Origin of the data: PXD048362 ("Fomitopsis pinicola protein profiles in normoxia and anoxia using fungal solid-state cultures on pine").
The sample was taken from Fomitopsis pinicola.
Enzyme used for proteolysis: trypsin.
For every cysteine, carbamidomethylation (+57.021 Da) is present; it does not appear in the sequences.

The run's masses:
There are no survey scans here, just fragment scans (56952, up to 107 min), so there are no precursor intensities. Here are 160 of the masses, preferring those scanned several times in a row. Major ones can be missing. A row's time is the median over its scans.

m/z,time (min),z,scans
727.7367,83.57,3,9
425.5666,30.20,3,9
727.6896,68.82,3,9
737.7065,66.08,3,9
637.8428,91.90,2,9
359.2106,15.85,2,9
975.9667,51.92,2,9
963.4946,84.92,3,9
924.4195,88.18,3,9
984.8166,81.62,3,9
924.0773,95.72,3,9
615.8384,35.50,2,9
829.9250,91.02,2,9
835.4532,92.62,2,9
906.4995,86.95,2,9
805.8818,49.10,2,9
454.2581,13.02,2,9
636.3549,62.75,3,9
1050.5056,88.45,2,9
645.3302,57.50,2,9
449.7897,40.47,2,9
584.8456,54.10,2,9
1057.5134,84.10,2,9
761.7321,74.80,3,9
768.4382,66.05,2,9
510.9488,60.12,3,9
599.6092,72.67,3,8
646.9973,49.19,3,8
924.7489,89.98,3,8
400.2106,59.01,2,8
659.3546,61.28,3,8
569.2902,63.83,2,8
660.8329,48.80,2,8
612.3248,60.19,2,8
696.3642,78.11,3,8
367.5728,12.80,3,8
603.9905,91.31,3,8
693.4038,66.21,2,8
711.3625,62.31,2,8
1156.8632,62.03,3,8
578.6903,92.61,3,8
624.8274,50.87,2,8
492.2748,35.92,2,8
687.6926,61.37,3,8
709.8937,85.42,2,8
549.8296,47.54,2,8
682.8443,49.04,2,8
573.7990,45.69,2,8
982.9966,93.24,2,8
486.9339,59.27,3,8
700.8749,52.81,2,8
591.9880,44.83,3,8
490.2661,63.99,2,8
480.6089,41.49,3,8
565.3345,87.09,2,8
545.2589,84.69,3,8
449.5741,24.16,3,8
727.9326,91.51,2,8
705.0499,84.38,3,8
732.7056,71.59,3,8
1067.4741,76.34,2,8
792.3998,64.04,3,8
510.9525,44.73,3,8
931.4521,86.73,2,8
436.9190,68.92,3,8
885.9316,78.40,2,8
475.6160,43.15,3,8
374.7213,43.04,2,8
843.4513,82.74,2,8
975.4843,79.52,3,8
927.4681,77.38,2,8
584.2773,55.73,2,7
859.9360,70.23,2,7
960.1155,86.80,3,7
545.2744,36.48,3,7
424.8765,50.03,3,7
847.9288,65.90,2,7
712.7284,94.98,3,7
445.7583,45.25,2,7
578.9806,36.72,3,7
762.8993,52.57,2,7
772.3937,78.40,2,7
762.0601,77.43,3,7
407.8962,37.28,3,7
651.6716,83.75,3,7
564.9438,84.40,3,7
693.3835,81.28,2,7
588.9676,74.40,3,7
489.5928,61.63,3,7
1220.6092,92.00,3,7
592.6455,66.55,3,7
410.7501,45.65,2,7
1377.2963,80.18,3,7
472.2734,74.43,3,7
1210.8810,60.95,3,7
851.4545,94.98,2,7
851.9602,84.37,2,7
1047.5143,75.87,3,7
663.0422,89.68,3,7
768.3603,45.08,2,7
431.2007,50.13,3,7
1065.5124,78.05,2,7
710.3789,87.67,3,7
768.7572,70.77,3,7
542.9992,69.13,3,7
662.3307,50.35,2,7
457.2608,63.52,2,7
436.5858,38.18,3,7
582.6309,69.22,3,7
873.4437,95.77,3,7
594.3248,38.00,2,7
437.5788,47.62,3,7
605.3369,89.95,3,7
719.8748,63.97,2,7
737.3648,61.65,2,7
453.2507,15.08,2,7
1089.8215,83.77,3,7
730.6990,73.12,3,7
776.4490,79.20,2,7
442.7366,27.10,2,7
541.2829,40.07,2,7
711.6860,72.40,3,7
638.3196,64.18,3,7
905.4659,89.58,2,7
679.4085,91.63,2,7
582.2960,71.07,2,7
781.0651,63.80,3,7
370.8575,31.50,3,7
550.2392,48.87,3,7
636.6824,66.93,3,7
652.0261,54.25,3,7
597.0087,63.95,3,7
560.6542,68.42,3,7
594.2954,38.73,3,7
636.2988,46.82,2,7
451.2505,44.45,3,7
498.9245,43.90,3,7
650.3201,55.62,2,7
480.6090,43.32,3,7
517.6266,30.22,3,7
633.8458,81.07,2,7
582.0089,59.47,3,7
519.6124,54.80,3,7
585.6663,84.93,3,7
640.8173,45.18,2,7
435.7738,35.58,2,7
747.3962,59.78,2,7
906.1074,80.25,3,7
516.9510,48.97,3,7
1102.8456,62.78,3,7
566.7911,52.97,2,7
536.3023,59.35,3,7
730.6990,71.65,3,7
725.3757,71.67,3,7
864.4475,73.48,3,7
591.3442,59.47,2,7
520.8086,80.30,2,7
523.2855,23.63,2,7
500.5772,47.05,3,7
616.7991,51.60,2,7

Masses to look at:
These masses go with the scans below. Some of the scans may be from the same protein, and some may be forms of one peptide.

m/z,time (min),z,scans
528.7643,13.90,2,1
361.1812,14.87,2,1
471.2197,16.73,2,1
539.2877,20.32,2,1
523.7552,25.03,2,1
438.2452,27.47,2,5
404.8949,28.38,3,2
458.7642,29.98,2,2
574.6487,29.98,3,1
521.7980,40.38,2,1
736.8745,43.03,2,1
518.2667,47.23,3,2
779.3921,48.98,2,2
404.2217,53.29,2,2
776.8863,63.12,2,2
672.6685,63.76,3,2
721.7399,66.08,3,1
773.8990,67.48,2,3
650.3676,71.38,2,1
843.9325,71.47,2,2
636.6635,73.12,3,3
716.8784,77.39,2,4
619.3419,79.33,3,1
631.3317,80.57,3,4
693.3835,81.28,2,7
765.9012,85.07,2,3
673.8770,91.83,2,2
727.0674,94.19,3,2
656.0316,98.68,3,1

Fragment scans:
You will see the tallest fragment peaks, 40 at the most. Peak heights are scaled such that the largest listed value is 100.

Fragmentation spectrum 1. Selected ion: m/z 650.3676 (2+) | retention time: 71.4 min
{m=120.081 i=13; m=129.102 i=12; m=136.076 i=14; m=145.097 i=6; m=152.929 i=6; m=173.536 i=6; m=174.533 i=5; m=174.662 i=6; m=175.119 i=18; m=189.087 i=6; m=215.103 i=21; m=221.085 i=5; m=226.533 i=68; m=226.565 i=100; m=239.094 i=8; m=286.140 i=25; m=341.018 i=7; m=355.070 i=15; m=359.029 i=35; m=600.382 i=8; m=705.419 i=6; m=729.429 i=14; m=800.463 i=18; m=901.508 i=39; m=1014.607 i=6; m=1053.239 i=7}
Ion assignments: none
Best candidate: unidentified

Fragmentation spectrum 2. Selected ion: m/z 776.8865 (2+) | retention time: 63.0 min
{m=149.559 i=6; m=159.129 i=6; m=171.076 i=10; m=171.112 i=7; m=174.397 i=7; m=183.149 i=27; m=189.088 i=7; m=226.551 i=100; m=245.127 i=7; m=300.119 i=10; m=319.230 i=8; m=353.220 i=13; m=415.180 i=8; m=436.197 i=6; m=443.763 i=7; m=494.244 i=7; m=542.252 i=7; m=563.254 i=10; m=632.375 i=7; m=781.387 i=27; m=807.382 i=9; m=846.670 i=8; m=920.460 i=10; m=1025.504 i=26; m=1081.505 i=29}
Ion assignments:
781.387 → y7
1025.504 → y9
171.076 → b2-H2O
300.119 → b3-H2O
563.254 → internal-PEAHQ
415.180 → b4
189.088 → b2
Best candidate: TSEPIPFPEAHQLS
Probability correct: 0.90
Protein: Signal peptidase subunit 3 (FOMPIDRAFT_123451, S8EXG2, Fomitopsis schrenkii)

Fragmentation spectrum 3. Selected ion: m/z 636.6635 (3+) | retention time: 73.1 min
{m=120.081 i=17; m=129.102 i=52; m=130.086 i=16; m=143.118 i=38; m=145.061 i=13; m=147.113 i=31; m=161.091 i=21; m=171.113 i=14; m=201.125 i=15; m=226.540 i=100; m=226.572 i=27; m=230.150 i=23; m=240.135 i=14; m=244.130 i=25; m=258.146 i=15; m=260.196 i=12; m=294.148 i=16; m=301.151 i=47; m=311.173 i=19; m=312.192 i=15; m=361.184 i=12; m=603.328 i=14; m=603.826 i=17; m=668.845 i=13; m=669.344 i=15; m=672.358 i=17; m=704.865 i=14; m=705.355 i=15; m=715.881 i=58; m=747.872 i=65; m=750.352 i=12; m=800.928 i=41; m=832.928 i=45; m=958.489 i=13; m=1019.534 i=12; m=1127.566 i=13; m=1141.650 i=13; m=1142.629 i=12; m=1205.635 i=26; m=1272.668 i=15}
Ion assignments:
747.872 → y13^2+
715.881 → y13-CH4SO^2+
129.102 → y1-H2O
301.151 → b4
832.928 → y15^2+
800.928 → y15-CH4SO^2+
147.113 → y1
1205.635 → y10
244.130 → b3
230.150 → y2-CH4SO
603.826 → y10^2+ isotope
294.148 → y2
130.086 → y1-NH3
258.146 → internal-GIS
669.344 → y11^2+ isotope
603.328 → y10^2+
240.135 → internal-GIS-H2O
145.061 → b2
668.845 → y11^2+
1019.534 → y8
750.352 → y6
Best candidate: SGVGISAMSVLRPDLMM[Oxidation]K
Probability correct: 0.95
Could also be: SGVGISAMSVLRPDLM[Oxidation]MK [0.05]
Protein: V-type proton ATPase proteolipid subunit (DAEQUDRAFT_769933, A0A165LB43, Daedalea quercina)

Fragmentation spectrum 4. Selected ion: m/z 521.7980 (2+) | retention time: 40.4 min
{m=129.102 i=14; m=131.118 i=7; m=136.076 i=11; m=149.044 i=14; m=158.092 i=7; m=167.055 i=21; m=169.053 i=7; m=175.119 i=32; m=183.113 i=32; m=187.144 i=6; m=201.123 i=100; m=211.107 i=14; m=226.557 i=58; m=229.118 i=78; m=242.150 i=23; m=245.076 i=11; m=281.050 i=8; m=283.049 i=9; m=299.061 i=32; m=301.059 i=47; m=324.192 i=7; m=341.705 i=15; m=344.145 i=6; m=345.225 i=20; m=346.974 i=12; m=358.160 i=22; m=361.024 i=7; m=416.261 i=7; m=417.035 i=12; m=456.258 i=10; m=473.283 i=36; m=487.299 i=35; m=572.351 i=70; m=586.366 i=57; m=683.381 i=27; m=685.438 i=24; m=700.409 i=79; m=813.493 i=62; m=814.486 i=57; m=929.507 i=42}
Ion assignments: none
Best candidate: unknown

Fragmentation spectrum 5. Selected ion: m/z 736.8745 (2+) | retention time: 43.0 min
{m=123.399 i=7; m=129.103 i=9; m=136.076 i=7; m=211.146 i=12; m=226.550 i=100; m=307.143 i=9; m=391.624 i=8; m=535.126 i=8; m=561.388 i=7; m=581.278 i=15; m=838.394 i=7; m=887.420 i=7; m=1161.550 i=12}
Ion assignments:
581.278 → y10^2+
211.146 → b2
1161.550 → y10
129.103 → y1-H2O
307.143 → y2
Best candidate: IPTPLNTTNVDCK
Probability correct: 0.90
Protein: Clathrin adaptor mu subunit (FOMPIDRAFT_151657, S8F7H6, Fomitopsis schrenkii)

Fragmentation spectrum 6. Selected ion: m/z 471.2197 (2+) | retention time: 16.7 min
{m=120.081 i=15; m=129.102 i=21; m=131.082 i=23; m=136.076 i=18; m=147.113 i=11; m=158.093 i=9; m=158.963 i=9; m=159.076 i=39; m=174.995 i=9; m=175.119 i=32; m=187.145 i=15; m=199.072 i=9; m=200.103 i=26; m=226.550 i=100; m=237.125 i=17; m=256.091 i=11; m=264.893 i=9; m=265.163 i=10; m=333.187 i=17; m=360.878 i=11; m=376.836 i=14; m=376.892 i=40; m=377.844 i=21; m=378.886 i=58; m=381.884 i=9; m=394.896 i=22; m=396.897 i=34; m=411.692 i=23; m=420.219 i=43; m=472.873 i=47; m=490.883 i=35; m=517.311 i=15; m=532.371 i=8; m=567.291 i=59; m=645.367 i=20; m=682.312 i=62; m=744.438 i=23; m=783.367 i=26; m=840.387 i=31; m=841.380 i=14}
Ion assignments:
682.312 → y6
567.291 → y5
420.219 → y4
159.076 → b2
175.119 → y1
840.387 → y8
783.367 → y7
131.082 → a2
411.692 → y8-H2O^2+
333.187 → y3
120.081 → immonium F
158.093 → y1-NH3
Best candidate: TGTDFSSAR
Probability correct: 0.99
Protein: Oxaloacetate acetylhydrolase (FOMPIDRAFT_1049706, S8FQ07, Fomitopsis schrenkii)

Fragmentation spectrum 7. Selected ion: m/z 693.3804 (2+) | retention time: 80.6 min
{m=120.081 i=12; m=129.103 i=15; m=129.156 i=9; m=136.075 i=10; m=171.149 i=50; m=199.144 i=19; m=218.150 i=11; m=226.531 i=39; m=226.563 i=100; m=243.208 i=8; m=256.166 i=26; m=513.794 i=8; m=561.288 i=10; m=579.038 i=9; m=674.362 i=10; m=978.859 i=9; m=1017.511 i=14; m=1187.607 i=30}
Ion assignments:
171.149 → a2
1187.607 → y11
256.166 → b3
199.144 → b2
129.103 → y1-H2O
1017.511 → y9
218.150 → y2
561.288 → y5
Best candidate: VVGLDEVIDLDAK
Probability correct: 0.98
Protein: Oxaloacetate acetylhydrolase (FOMPIDRAFT_1049706, S8FQ07, Fomitopsis schrenkii)

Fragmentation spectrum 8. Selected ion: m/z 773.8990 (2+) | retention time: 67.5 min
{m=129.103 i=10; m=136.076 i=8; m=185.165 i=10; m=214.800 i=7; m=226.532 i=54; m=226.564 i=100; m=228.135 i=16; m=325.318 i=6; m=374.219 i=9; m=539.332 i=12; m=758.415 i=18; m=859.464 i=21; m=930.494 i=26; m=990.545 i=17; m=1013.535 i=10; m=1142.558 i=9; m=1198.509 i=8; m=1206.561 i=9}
Ion assignments:
930.494 → y10
859.464 → y9
758.415 → y8
228.135 → b3
1013.535 → y11-CH4SO
1206.561 → y12
374.219 → y4
Best candidate: GLGLEM[Oxidation]ATALAEAGAR
Probability correct: 0.90
Protein: NAD-binding protein (FOMPIDRAFT_1026770, S8EP34, Fomitopsis schrenkii)

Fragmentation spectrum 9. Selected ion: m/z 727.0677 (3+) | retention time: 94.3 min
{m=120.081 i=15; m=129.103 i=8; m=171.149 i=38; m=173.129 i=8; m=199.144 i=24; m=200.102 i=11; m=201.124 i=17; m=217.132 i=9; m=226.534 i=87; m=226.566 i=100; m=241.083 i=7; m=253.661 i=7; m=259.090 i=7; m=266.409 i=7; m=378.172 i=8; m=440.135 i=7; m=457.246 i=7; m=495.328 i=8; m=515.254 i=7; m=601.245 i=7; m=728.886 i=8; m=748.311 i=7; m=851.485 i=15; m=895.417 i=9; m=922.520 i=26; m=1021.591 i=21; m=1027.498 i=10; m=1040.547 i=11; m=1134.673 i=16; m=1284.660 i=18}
Ion assignments:
171.149 → a2
922.520 → y9
199.144 → b2
1021.591 → y10
1134.673 → y11
120.081 → immonium F
851.485 → y8
1027.498 → b10-H2O
Best candidate: VVEEFGGIDVLVANAGIALHR
Probability correct: 0.90
Protein: NAD-binding protein (FOMPIDRAFT_86503, S8FEM8, Fomitopsis schrenkii)

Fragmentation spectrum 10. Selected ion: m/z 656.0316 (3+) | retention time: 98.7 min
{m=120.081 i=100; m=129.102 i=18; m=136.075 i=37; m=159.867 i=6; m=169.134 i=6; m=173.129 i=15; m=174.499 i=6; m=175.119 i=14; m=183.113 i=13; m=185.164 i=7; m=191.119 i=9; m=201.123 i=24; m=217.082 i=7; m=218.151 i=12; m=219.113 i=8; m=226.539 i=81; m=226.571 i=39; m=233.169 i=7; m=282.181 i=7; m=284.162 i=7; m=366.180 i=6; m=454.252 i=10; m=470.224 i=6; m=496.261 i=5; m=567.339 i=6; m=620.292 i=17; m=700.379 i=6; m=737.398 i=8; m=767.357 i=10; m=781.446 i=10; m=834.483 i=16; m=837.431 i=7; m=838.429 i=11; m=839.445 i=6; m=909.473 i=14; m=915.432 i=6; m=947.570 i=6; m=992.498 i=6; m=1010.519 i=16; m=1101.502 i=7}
Ion assignments:
120.081 → immonium F
834.483 → y7
175.119 → y1
191.119 → a2
219.113 → b2
947.570 → y8
470.224 → internal-PVASD
366.180 → b3
Best candidate: AFFAPVASDILTAQVIFR
Probability correct: 0.90
Protein: RNA-binding domain-containing protein (DAEQUDRAFT_749328, A0A165SWL2, Daedalea quercina)

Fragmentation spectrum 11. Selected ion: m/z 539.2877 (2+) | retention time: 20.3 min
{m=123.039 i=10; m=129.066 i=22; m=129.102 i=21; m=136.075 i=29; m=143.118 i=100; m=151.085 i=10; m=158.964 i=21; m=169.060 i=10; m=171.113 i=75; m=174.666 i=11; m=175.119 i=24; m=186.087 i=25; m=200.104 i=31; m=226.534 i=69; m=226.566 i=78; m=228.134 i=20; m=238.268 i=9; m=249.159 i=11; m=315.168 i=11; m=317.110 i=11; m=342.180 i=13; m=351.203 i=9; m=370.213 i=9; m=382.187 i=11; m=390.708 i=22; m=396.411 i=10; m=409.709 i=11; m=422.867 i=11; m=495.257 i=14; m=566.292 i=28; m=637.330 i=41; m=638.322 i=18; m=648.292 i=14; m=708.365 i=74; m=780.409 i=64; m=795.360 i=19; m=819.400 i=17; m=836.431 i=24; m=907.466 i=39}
Ion assignments:
143.118 → a2
171.113 → b2
708.365 → y8
637.330 → y7
907.466 → y10
200.104 → internal-AQ
566.292 → y6
836.431 → y9
129.066 → internal-AG
129.102 → y1-H2O
819.400 → y9-NH3
495.257 → y5
342.180 → internal-AQAA
409.709 → y9-H2O^2+
370.213 → b4
351.203 → y3
Best candidate: AVAQAAAGSGFK
Probability correct: 0.99
Protein: Aldehyde dehydrogenase domain-containing protein (FOMPIDRAFT_101659, S8F5X6, Fomitopsis schrenkii)

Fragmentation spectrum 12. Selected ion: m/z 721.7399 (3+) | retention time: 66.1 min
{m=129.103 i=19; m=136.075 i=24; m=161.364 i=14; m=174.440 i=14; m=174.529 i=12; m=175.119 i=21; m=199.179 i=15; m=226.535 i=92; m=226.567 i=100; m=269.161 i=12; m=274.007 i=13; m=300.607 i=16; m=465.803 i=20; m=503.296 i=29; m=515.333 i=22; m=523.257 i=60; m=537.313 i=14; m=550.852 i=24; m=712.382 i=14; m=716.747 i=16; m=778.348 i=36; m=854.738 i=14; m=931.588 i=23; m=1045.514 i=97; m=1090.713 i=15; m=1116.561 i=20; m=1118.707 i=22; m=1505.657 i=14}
Ion assignments:
1045.514 → y10
523.257 → y10^2+
778.348 → y7
503.296 → y5
550.852 → b11-H2O^2+
931.588 → b9-NH3
1118.707 → b11
515.333 → b10-H2O^2+
175.119 → y1
1116.561 → y11
465.803 → b9-H2O^2+
1090.713 → a11
Best candidate: QLLARPGIVVAPGICDGISAR
Probability correct: 0.90
Protein: Oxaloacetate acetylhydrolase (FOMPIDRAFT_1049706, S8FQ07, Fomitopsis schrenkii)

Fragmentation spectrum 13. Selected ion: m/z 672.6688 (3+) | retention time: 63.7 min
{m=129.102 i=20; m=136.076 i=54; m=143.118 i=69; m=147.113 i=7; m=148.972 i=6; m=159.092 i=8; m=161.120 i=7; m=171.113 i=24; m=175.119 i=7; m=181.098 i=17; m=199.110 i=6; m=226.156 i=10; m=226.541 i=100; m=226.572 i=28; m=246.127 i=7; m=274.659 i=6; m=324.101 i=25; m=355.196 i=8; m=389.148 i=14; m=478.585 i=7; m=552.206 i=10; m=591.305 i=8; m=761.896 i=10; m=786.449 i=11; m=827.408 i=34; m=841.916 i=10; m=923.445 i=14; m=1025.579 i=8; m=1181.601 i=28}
Ion assignments: none
Best candidate: not identified

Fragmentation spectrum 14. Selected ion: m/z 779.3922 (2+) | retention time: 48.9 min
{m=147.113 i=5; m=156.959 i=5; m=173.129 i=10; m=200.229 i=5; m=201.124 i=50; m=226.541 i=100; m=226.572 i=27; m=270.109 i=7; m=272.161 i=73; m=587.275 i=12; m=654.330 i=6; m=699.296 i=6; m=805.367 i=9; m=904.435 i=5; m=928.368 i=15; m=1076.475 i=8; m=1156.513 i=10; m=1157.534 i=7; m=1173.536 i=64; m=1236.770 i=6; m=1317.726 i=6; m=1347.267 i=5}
Ion assignments:
272.161 → b3
1173.536 → y11
201.124 → b2
587.275 → y11^2+
173.129 → a2
1156.513 → y11-NH3
805.367 → y7
1076.475 → y10
270.109 → internal-PGD
904.435 → y8
147.113 → y1
Best candidate: SLALPGDVSNENDVK
Probability correct: 0.99
Protein: NAD-binding protein (FOMPIDRAFT_86503, S8FEM8, Fomitopsis schrenkii)

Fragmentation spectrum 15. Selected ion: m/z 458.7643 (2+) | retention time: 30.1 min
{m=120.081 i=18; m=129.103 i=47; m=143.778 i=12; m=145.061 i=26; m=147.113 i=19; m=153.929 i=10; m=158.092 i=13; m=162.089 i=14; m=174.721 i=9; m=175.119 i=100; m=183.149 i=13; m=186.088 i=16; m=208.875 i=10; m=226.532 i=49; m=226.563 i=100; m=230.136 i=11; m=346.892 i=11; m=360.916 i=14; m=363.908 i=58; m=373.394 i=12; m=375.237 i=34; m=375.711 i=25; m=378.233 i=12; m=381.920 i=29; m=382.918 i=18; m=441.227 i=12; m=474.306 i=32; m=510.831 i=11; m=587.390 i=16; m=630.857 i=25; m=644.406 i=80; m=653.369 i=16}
Ion assignments:
175.119 → y1
644.406 → y6
375.237 → y3
474.306 → y4
145.061 → b2
587.390 → y5
158.092 → y1-NH3
Best candidate: SGQGLVSIR
Probability correct: 0.99
Protein: Eukaryotic translation initiation factor 3 subunit D (FOMPIDRAFT_97722, S8E0R4, Fomitopsis schrenkii)

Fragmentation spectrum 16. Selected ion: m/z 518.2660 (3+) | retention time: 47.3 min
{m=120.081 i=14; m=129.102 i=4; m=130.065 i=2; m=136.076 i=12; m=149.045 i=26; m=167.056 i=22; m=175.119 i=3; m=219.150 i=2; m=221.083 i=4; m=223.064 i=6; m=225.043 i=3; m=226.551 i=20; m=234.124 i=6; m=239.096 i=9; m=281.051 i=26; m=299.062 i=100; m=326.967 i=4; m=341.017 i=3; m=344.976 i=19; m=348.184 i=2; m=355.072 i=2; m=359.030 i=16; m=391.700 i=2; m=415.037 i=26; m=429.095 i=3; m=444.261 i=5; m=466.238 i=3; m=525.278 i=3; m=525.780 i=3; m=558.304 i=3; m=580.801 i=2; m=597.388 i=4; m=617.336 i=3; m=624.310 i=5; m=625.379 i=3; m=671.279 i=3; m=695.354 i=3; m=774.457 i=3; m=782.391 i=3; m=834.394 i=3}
Ion assignments:
120.081 → immonium F
234.124 → a2
444.261 → y4
525.780 → y10^2+ isotope
695.354 → y6
782.391 → y7
175.119 → y1
558.304 → y5
525.278 → y10^2+
348.184 → y6^2+
580.801 → y11-H2O^2+
391.700 → y7^2+
Best candidate: NFLEGPLSHNPATR
Probability correct: 0.90
Protein: Oxaloacetate acetylhydrolase (FOMPIDRAFT_1049706, S8FQ07, Fomitopsis schrenkii)

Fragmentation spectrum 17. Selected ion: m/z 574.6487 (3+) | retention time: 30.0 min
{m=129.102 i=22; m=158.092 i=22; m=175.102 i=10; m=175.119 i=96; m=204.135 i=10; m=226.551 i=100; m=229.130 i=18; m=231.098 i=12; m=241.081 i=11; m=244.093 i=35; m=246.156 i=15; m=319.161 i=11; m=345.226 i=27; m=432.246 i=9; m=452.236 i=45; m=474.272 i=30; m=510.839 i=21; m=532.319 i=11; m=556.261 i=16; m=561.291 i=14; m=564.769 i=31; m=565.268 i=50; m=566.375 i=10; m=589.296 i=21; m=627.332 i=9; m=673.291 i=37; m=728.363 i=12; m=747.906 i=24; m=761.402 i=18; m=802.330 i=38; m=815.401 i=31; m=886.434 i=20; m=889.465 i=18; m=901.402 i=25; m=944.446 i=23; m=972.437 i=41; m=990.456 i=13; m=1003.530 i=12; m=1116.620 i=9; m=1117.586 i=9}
Ion assignments:
175.119 → y1
747.906 → y13^2+
158.092 → y1-NH3
1003.530 → y8
532.319 → y4
627.332 → y10^2+
1116.620 → y9
Best candidate: AGVAGLHIEDQVQTKR
Probability correct: 0.90
Protein: Oxaloacetate acetylhydrolase (FOMPIDRAFT_1049706, S8FQ07, Fomitopsis schrenkii)

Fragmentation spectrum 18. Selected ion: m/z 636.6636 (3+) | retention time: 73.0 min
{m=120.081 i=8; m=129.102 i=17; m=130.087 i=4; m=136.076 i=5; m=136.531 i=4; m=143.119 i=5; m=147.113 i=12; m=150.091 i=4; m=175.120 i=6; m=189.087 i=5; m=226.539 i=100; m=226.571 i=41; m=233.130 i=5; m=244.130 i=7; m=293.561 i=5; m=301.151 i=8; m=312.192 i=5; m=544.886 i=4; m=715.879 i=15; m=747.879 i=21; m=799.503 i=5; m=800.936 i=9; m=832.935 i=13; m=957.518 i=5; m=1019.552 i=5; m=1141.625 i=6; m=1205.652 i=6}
Ion assignments:
747.879 → y13^2+
129.102 → y1-H2O
715.879 → y13-CH4SO^2+
832.935 → y15^2+
147.113 → y1
800.936 → y15-CH4SO^2+
301.151 → b4
244.130 → b3
1141.625 → b12-NH3
1205.652 → y10
1019.552 → y8
130.087 → y1-NH3
Best candidate: SGVGISAMSVLRPDLM[Oxidation]MK
Probability correct: 0.40
Could also be: SGVGISAMSVLRPDLMM[Oxidation]K [0.40]; SGVGISAM[Oxidation]SVLRPDLMMK [0.10]
Protein: V-type proton ATPase proteolipid subunit (DAEQUDRAFT_769933, A0A165LB43, Daedalea quercina)

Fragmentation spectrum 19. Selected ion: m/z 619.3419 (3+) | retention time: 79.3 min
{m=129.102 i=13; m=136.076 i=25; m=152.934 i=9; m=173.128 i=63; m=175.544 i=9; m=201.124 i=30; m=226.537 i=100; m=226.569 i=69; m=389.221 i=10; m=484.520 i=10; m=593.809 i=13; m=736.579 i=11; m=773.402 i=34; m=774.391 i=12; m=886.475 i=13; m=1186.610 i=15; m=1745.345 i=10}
Ion assignments:
173.128 → a2
773.402 → y6
201.124 → b2
136.076 → immonium Y
1186.610 → y9
593.809 → y9^2+
Best candidate: TVISGLVHYIPIEQMR
Probability correct: 0.90
Protein: tRNA-binding domain-containing protein (FOMPIDRAFT_1111941, S8EQJ2, Fomitopsis schrenkii)

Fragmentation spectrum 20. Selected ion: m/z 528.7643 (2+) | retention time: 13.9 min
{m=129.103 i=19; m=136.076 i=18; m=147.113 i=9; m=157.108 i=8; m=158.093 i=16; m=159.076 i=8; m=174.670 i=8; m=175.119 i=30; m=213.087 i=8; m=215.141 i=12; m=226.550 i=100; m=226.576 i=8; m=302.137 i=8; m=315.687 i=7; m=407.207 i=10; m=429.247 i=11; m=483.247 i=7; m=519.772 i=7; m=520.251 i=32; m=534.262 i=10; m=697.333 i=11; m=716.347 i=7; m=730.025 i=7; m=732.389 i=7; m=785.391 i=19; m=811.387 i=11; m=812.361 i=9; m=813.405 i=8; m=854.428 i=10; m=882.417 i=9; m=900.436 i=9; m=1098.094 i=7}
Ion assignments:
520.251 → prec-NH3^2+
175.119 → y1
785.391 → y6
136.076 → immonium Y
158.093 → y1-NH3
697.333 → b5
811.387 → b6
534.262 → b4
900.436 → y7
882.417 → b7
157.108 → y1-H2O
Best candidate: RDVYYNAR
Probability correct: 0.99
Protein: Oxaloacetate acetylhydrolase (FOMPIDRAFT_1049706, S8FQ07, Fomitopsis schrenkii)

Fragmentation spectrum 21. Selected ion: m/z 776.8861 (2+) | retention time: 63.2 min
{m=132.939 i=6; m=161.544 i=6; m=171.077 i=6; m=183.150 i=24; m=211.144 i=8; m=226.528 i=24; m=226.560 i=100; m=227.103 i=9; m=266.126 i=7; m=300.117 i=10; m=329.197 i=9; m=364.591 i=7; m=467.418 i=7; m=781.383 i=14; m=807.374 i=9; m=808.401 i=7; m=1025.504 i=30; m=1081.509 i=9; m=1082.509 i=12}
Ion assignments:
1025.504 → y9
781.383 → y7
300.117 → b3-H2O
171.077 → b2-H2O
Best candidate: TSEPIPFPEAHQLS
Probability correct: 0.60
Protein: Signal peptidase subunit 3 (FOMPIDRAFT_123451, S8EXG2, Fomitopsis schrenkii), if the peptide is right

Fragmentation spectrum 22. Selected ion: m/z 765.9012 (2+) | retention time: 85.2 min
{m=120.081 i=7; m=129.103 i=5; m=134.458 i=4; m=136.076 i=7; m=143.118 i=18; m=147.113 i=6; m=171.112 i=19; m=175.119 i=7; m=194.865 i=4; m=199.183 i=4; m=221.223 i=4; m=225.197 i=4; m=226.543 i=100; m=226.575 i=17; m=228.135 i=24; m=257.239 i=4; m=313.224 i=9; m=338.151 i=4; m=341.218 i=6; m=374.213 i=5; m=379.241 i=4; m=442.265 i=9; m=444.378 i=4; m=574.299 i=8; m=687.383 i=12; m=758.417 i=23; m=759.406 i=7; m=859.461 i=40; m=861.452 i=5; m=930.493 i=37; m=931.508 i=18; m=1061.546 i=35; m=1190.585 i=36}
Against scan 8, the neutral mass is about 16.00 Da lighter. Shared peaks include that scan's b3, y4, y8, y9 and y10. Moved by the same mass: scan 8's y12 to 1190.585.
Ion assignments:
859.461 → y9
930.493 → y10
1190.585 → y12
1061.546 → y11
228.135 → b3
758.417 → y8
171.112 → b2
143.118 → a2
687.383 → y7
313.224 → a4
574.299 → y6
175.119 → y1
341.218 → b4
374.213 → y4
Best candidate: GLGLEMATALAEAGAR
Probability correct: 0.99
Protein: NAD-binding protein (FOMPIDRAFT_1026770, S8EP34, Fomitopsis schrenkii)

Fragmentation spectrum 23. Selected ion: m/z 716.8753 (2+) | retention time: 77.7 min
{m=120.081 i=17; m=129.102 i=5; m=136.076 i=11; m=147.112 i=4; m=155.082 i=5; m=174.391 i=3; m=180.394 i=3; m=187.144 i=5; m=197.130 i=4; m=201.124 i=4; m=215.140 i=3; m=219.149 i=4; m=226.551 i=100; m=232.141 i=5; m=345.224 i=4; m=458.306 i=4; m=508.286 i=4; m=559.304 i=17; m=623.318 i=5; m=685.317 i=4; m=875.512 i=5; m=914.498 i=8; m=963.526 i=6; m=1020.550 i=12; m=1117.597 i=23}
Ion assignments:
1117.597 → y11
120.081 → immonium F
559.304 → y11^2+
1020.550 → y10
963.526 → y9
232.141 → y2
345.224 → y3
458.306 → y4
Best candidate: DSIPGGSDFVIIGR
Probability correct: 0.90
Protein: Oxaloacetate acetylhydrolase (FOMPIDRAFT_1049706, S8FQ07, Fomitopsis schrenkii)

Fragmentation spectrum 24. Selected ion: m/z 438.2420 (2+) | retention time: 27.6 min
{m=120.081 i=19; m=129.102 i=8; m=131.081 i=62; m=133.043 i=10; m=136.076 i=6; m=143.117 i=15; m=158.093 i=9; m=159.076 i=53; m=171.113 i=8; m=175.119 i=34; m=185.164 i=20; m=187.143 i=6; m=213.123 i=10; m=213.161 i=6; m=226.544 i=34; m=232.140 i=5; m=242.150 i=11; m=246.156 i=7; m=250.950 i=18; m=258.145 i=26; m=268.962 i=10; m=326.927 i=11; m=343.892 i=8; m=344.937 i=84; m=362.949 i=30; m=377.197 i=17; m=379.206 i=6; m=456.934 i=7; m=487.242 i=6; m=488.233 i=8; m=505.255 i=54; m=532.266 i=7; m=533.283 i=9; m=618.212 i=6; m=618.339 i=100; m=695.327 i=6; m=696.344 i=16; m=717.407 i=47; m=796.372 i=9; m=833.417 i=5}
Ion assignments:
618.339 → y5
131.081 → a2
505.255 → y4
159.076 → b2
717.407 → y6
175.119 → y1
258.145 → b3
185.164 → internal-VL-CO
377.197 → y3
143.117 → internal-AV-CO
242.150 → internal-LQ
158.093 → y1-NH3
171.113 → internal-AV
488.233 → y4-NH3
246.156 → y2
487.242 → y4-H2O
213.161 → internal-VL
Best candidate: SAVLQMAR
Probability correct: 0.99
Protein: NAD-binding protein (FOMPIDRAFT_1026770, S8EP34, Fomitopsis schrenkii)

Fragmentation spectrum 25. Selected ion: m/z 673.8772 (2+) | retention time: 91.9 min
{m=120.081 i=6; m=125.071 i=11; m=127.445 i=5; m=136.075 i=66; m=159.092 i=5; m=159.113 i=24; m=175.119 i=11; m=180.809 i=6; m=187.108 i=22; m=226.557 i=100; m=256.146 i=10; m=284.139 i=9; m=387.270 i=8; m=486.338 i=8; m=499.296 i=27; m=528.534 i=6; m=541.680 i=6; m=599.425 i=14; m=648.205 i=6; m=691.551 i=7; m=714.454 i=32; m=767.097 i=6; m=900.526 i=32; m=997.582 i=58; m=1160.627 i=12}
Ion assignments:
136.075 → immonium Y
997.582 → y8
714.454 → y6
900.526 → y7
499.296 → y8^2+
159.113 → a2
187.108 → b2
599.425 → y5
1160.627 → y9
256.146 → internal-PW-CO
284.139 → internal-PW
486.338 → y4
387.270 → y3
159.092 → immonium W
Best candidate: SVYPWDIVVVR[Methyl]
Probability correct: 0.45
Protein: Eukaryotic translation initiation factor 3 subunit D (FOMPIDRAFT_97722, S8E0R4, Fomitopsis schrenkii), if the peptide is right

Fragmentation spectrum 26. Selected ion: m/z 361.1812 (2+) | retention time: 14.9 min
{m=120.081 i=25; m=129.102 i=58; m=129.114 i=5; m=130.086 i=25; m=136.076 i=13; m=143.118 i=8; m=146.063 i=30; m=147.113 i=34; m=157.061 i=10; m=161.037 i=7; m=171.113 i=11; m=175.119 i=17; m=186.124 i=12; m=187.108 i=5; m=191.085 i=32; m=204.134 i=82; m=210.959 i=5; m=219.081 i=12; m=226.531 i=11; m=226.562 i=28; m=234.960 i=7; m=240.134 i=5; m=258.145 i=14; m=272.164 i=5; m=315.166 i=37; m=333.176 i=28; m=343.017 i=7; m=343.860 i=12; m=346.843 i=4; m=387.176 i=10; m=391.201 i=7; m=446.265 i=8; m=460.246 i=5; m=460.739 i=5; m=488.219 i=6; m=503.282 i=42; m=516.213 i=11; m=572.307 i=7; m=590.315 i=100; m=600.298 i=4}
Ion assignments:
590.315 → y6
204.134 → y2
129.102 → y1-H2O
503.282 → y5
315.166 → y3-H2O
147.113 → y1
191.085 → a2
333.176 → y3
130.086 → y1-NH3
258.145 → internal-SGL
186.124 → y2-H2O
219.081 → b2
171.113 → internal-GL
446.265 → y4
143.118 → internal-GL-CO
572.307 → y6-H2O
187.108 → y2-NH3
240.134 → internal-SGL-H2O
Best candidate: MSGLEGK
Probability correct: 0.99
Protein: NAD-binding protein (FOMPIDRAFT_1026770, S8EP34, Fomitopsis schrenkii)

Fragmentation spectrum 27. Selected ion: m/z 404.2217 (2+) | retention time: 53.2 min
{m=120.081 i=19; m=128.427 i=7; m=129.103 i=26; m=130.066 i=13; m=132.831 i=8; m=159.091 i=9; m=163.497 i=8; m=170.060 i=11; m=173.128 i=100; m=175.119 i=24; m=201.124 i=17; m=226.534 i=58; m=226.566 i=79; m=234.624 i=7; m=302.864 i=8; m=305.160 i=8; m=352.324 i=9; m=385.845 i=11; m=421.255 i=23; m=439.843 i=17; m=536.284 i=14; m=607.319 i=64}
Ion assignments:
173.128 → a2
607.319 → y5
175.119 → y1
421.255 → y3
120.081 → immonium F
201.124 → b2
536.284 → y4
305.160 → y2-NH3
Best candidate: SIADVFR
Probability correct: 0.95
Protein: Clathrin adaptor mu subunit (FOMPIDRAFT_151657, S8F7H6, Fomitopsis schrenkii)

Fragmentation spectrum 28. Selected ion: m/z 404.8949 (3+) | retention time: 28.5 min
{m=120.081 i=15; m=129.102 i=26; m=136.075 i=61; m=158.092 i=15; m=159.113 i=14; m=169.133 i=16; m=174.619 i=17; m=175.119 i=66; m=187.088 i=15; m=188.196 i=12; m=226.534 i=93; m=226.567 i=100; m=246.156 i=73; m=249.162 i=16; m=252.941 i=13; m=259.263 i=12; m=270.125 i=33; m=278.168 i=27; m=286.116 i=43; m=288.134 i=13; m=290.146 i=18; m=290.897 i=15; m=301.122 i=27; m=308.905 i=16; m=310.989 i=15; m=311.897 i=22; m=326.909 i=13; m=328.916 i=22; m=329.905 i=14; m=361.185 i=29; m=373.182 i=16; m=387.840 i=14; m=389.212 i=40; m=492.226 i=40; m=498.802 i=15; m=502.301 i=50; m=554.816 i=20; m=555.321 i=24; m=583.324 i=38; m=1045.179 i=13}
Ion assignments:
175.119 → y1
502.301 → y4
389.212 → y3
583.324 → b5
555.321 → y9-NH3^2+ isotope
554.816 → y9-NH3^2+
290.146 → y2
373.182 → b3
498.802 → y8^2+
158.092 → y1-NH3
Best candidate: SERPLQLVDR
Probability correct: 0.99
Protein: Eukaryotic translation initiation factor 3 subunit D (FOMPIDRAFT_97722, S8E0R4, Fomitopsis schrenkii)

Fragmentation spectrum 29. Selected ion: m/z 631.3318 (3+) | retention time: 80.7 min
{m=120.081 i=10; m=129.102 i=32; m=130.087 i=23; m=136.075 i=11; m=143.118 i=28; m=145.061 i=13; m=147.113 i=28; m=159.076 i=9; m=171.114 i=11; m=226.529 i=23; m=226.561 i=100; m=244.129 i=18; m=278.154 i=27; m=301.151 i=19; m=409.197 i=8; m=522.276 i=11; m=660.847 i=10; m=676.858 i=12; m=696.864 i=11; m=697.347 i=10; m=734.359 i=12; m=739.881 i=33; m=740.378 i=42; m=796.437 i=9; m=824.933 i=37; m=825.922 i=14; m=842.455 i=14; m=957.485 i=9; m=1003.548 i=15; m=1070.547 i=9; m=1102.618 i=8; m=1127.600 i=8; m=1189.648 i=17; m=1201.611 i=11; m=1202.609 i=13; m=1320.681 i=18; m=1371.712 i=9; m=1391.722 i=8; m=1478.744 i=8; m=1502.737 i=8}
Compared with scan 3, this peptide measures about 16.00 Da lighter. Recurring here: that scan's b2, b3, b4 and y1. Moved by the same mass, divided by the ion's charge: that scan's y2 to 278.154, y6 to 734.359, y8 to 1003.548, y10 to 1189.648, y11^2+ to 660.847.
Ion assignments:
740.378 → y13^2+ isotope
824.933 → y15^2+
739.881 → y13^2+
129.102 → y1-H2O
147.113 → y1
143.118 → internal-GI-CO
278.154 → y2
130.087 → y1-NH3
301.151 → b4
244.129 → b3
1320.681 → y11
1189.648 → y10
1003.548 → y8
145.061 → b2
734.359 → y6
676.858 → b14-H2O^2+
171.114 → internal-GI
522.276 → y4
660.847 → y11^2+
159.076 → internal-SA
1391.722 → y12
409.197 → y3
1478.744 → y13
1102.618 → y9
Best candidate: SGVGISAMSVLRPDLMMK
Probability correct: 0.99
Protein: V-type proton ATPase proteolipid subunit (DAEQUDRAFT_769933, A0A165LB43, Daedalea quercina)

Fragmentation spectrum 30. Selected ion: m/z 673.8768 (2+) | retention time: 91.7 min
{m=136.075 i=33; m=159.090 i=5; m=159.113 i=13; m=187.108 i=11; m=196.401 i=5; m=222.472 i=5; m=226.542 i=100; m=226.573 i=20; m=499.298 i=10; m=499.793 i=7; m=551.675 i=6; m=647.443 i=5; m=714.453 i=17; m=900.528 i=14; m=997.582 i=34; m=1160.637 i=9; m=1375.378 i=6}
Ion assignments: none
Best candidate: no peptide assigned

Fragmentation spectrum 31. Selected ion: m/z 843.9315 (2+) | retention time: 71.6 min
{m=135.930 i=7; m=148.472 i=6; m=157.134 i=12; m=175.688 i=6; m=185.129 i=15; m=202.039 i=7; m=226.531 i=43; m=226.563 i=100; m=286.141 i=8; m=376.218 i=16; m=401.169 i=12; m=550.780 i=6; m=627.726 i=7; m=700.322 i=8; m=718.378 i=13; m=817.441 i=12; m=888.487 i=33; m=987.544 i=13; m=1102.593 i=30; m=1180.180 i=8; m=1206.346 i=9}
Ion assignments:
888.487 → y8
1102.593 → y10
376.218 → y3
185.129 → b2
718.378 → y6
987.544 → y9
157.134 → a2
817.441 → y7
401.169 → internal-DDGL
286.141 → internal-DGL
700.322 → b7
Best candidate: LADDGLDVAVNDITQK
Probability correct: 0.90
Protein: NAD-binding protein (FOMPIDRAFT_86503, S8FEM8, Fomitopsis schrenkii)

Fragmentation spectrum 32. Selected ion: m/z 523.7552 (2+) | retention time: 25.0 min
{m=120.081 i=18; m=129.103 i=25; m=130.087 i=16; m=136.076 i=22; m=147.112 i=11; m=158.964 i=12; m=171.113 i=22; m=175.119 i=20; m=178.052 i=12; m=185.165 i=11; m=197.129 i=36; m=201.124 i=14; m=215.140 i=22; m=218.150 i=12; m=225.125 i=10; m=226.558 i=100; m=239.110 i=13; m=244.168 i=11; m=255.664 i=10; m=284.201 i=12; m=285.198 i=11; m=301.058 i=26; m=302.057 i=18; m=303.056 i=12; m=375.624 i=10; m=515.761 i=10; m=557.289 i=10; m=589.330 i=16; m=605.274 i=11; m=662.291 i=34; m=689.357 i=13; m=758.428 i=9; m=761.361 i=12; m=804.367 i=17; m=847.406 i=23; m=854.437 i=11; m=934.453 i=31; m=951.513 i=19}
Ion assignments: none
Best candidate: unknown

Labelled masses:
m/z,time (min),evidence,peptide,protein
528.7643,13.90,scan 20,RDVYYNAR,Oxaloacetate acetylhydrolase (S8FQ07)
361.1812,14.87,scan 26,MSGLEGK,NAD-binding protein (S8EP34)
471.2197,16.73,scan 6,TGTDFSSAR,Oxaloacetate acetylhydrolase (S8FQ07)
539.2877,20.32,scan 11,AVAQAAAGSGFK,Aldehyde dehydrogenase domain-containing protein (S8F5X6)
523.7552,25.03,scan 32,no label,-
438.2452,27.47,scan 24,SAVLQMAR,NAD-binding protein (S8EP34)
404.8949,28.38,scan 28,SERPLQLVDR,Eukaryotic translation initiation factor 3 subunit D (S8E0R4)
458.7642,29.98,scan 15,SGQGLVSIR,Eukaryotic translation initiation factor 3 subunit D (S8E0R4)
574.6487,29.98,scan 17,AGVAGLHIEDQVQTKR,Oxaloacetate acetylhydrolase (S8FQ07)
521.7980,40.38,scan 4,no label,-
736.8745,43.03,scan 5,IPTPLNTTNVDCK,Clathrin adaptor mu subunit (S8F7H6)
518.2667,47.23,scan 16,NFLEGPLSHNPATR,Oxaloacetate acetylhydrolase (S8FQ07)
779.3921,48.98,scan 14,SLALPGDVSNENDVK,NAD-binding protein (S8FEM8)
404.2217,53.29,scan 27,SIADVFR,Clathrin adaptor mu subunit (S8F7H6)
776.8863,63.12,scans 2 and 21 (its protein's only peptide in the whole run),TSEPIPFPEAHQLS,Signal peptidase subunit 3 (S8EXG2) (rests on one peptide)
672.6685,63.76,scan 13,no label,-
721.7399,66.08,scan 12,QLLARPGIVVAPGICDGISAR,Oxaloacetate acetylhydrolase (S8FQ07)
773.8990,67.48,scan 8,GLGLEM[Oxidation]ATALAEAGAR,NAD-binding protein (S8EP34)
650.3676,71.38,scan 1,no label,-
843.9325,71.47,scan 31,LADDGLDVAVNDITQK,NAD-binding protein (S8FEM8)
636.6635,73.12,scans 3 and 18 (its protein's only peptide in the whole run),SGVGISAMSVLRPDLMM[Oxidation]K (site uncertain),V-type proton ATPase proteolipid subunit (A0A165LB43) (rests on one peptide)
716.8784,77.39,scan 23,DSIPGGSDFVIIGR,Oxaloacetate acetylhydrolase (S8FQ07)
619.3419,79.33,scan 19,TVISGLVHYIPIEQMR,tRNA-binding domain-containing protein (S8EQJ2)
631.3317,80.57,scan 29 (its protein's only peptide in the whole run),SGVGISAMSVLRPDLMMK,V-type proton ATPase proteolipid subunit (A0A165LB43) (rests on one peptide)
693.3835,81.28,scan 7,VVGLDEVIDLDAK,Oxaloacetate acetylhydrolase (S8FQ07)
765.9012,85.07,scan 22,GLGLEMATALAEAGAR,NAD-binding protein (S8EP34)
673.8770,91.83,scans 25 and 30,SVYPWDIVVVR[Methyl] (only a guess),"Eukaryotic translation initiation factor 3 subunit D (S8E0R4), if the peptide is right"
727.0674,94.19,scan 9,VVEEFGGIDVLVANAGIALHR,NAD-binding protein (S8FEM8)
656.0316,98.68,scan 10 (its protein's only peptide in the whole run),AFFAPVASDILTAQVIFR,RNA-binding domain-containing protein (A0A165SWL2) (rests on one peptide)

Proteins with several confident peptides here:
- Scans 5 and 27: 2 peptides of Clathrin adaptor mu subunit (FOMPIDRAFT_151657, S8F7H6, Fomitopsis schrenkii). These scans cover residues 27-33 and 315-327 of its 424 residues.
- Scans 6, 7, 12, 16, 17, 20 and 23: 7 peptides of Oxaloacetate acetylhydrolase (FOMPIDRAFT_1049706, S8FQ07, Fomitopsis schrenkii). These scans cover residues 43-50, 55-68, 71-91, 166-181, 208-221, 321-329 and 339-351 of its 360 residues.
- Scans 8, 22, 24 and 26: 3 peptides of NAD-binding protein (FOMPIDRAFT_1026770, S8EP34, Fomitopsis schrenkii). These scans cover residues 53-68, 93-99 and 209-216 of its 300 residues.
- Scans 9, 14 and 31: 3 peptides of NAD-binding protein (FOMPIDRAFT_86503, S8FEM8, Fomitopsis schrenkii). These scans cover residues 26-41, 59-73 and 79-99 of its 259 residues.
- Scans 15 and 28: 2 peptides of Eukaryotic translation initiation factor 3 subunit D (FOMPIDRAFT_97722, S8E0R4, Fomitopsis schrenkii). These scans cover residues 226-235 and 424-432 of its 587 residues. Scan 25 may belong here too.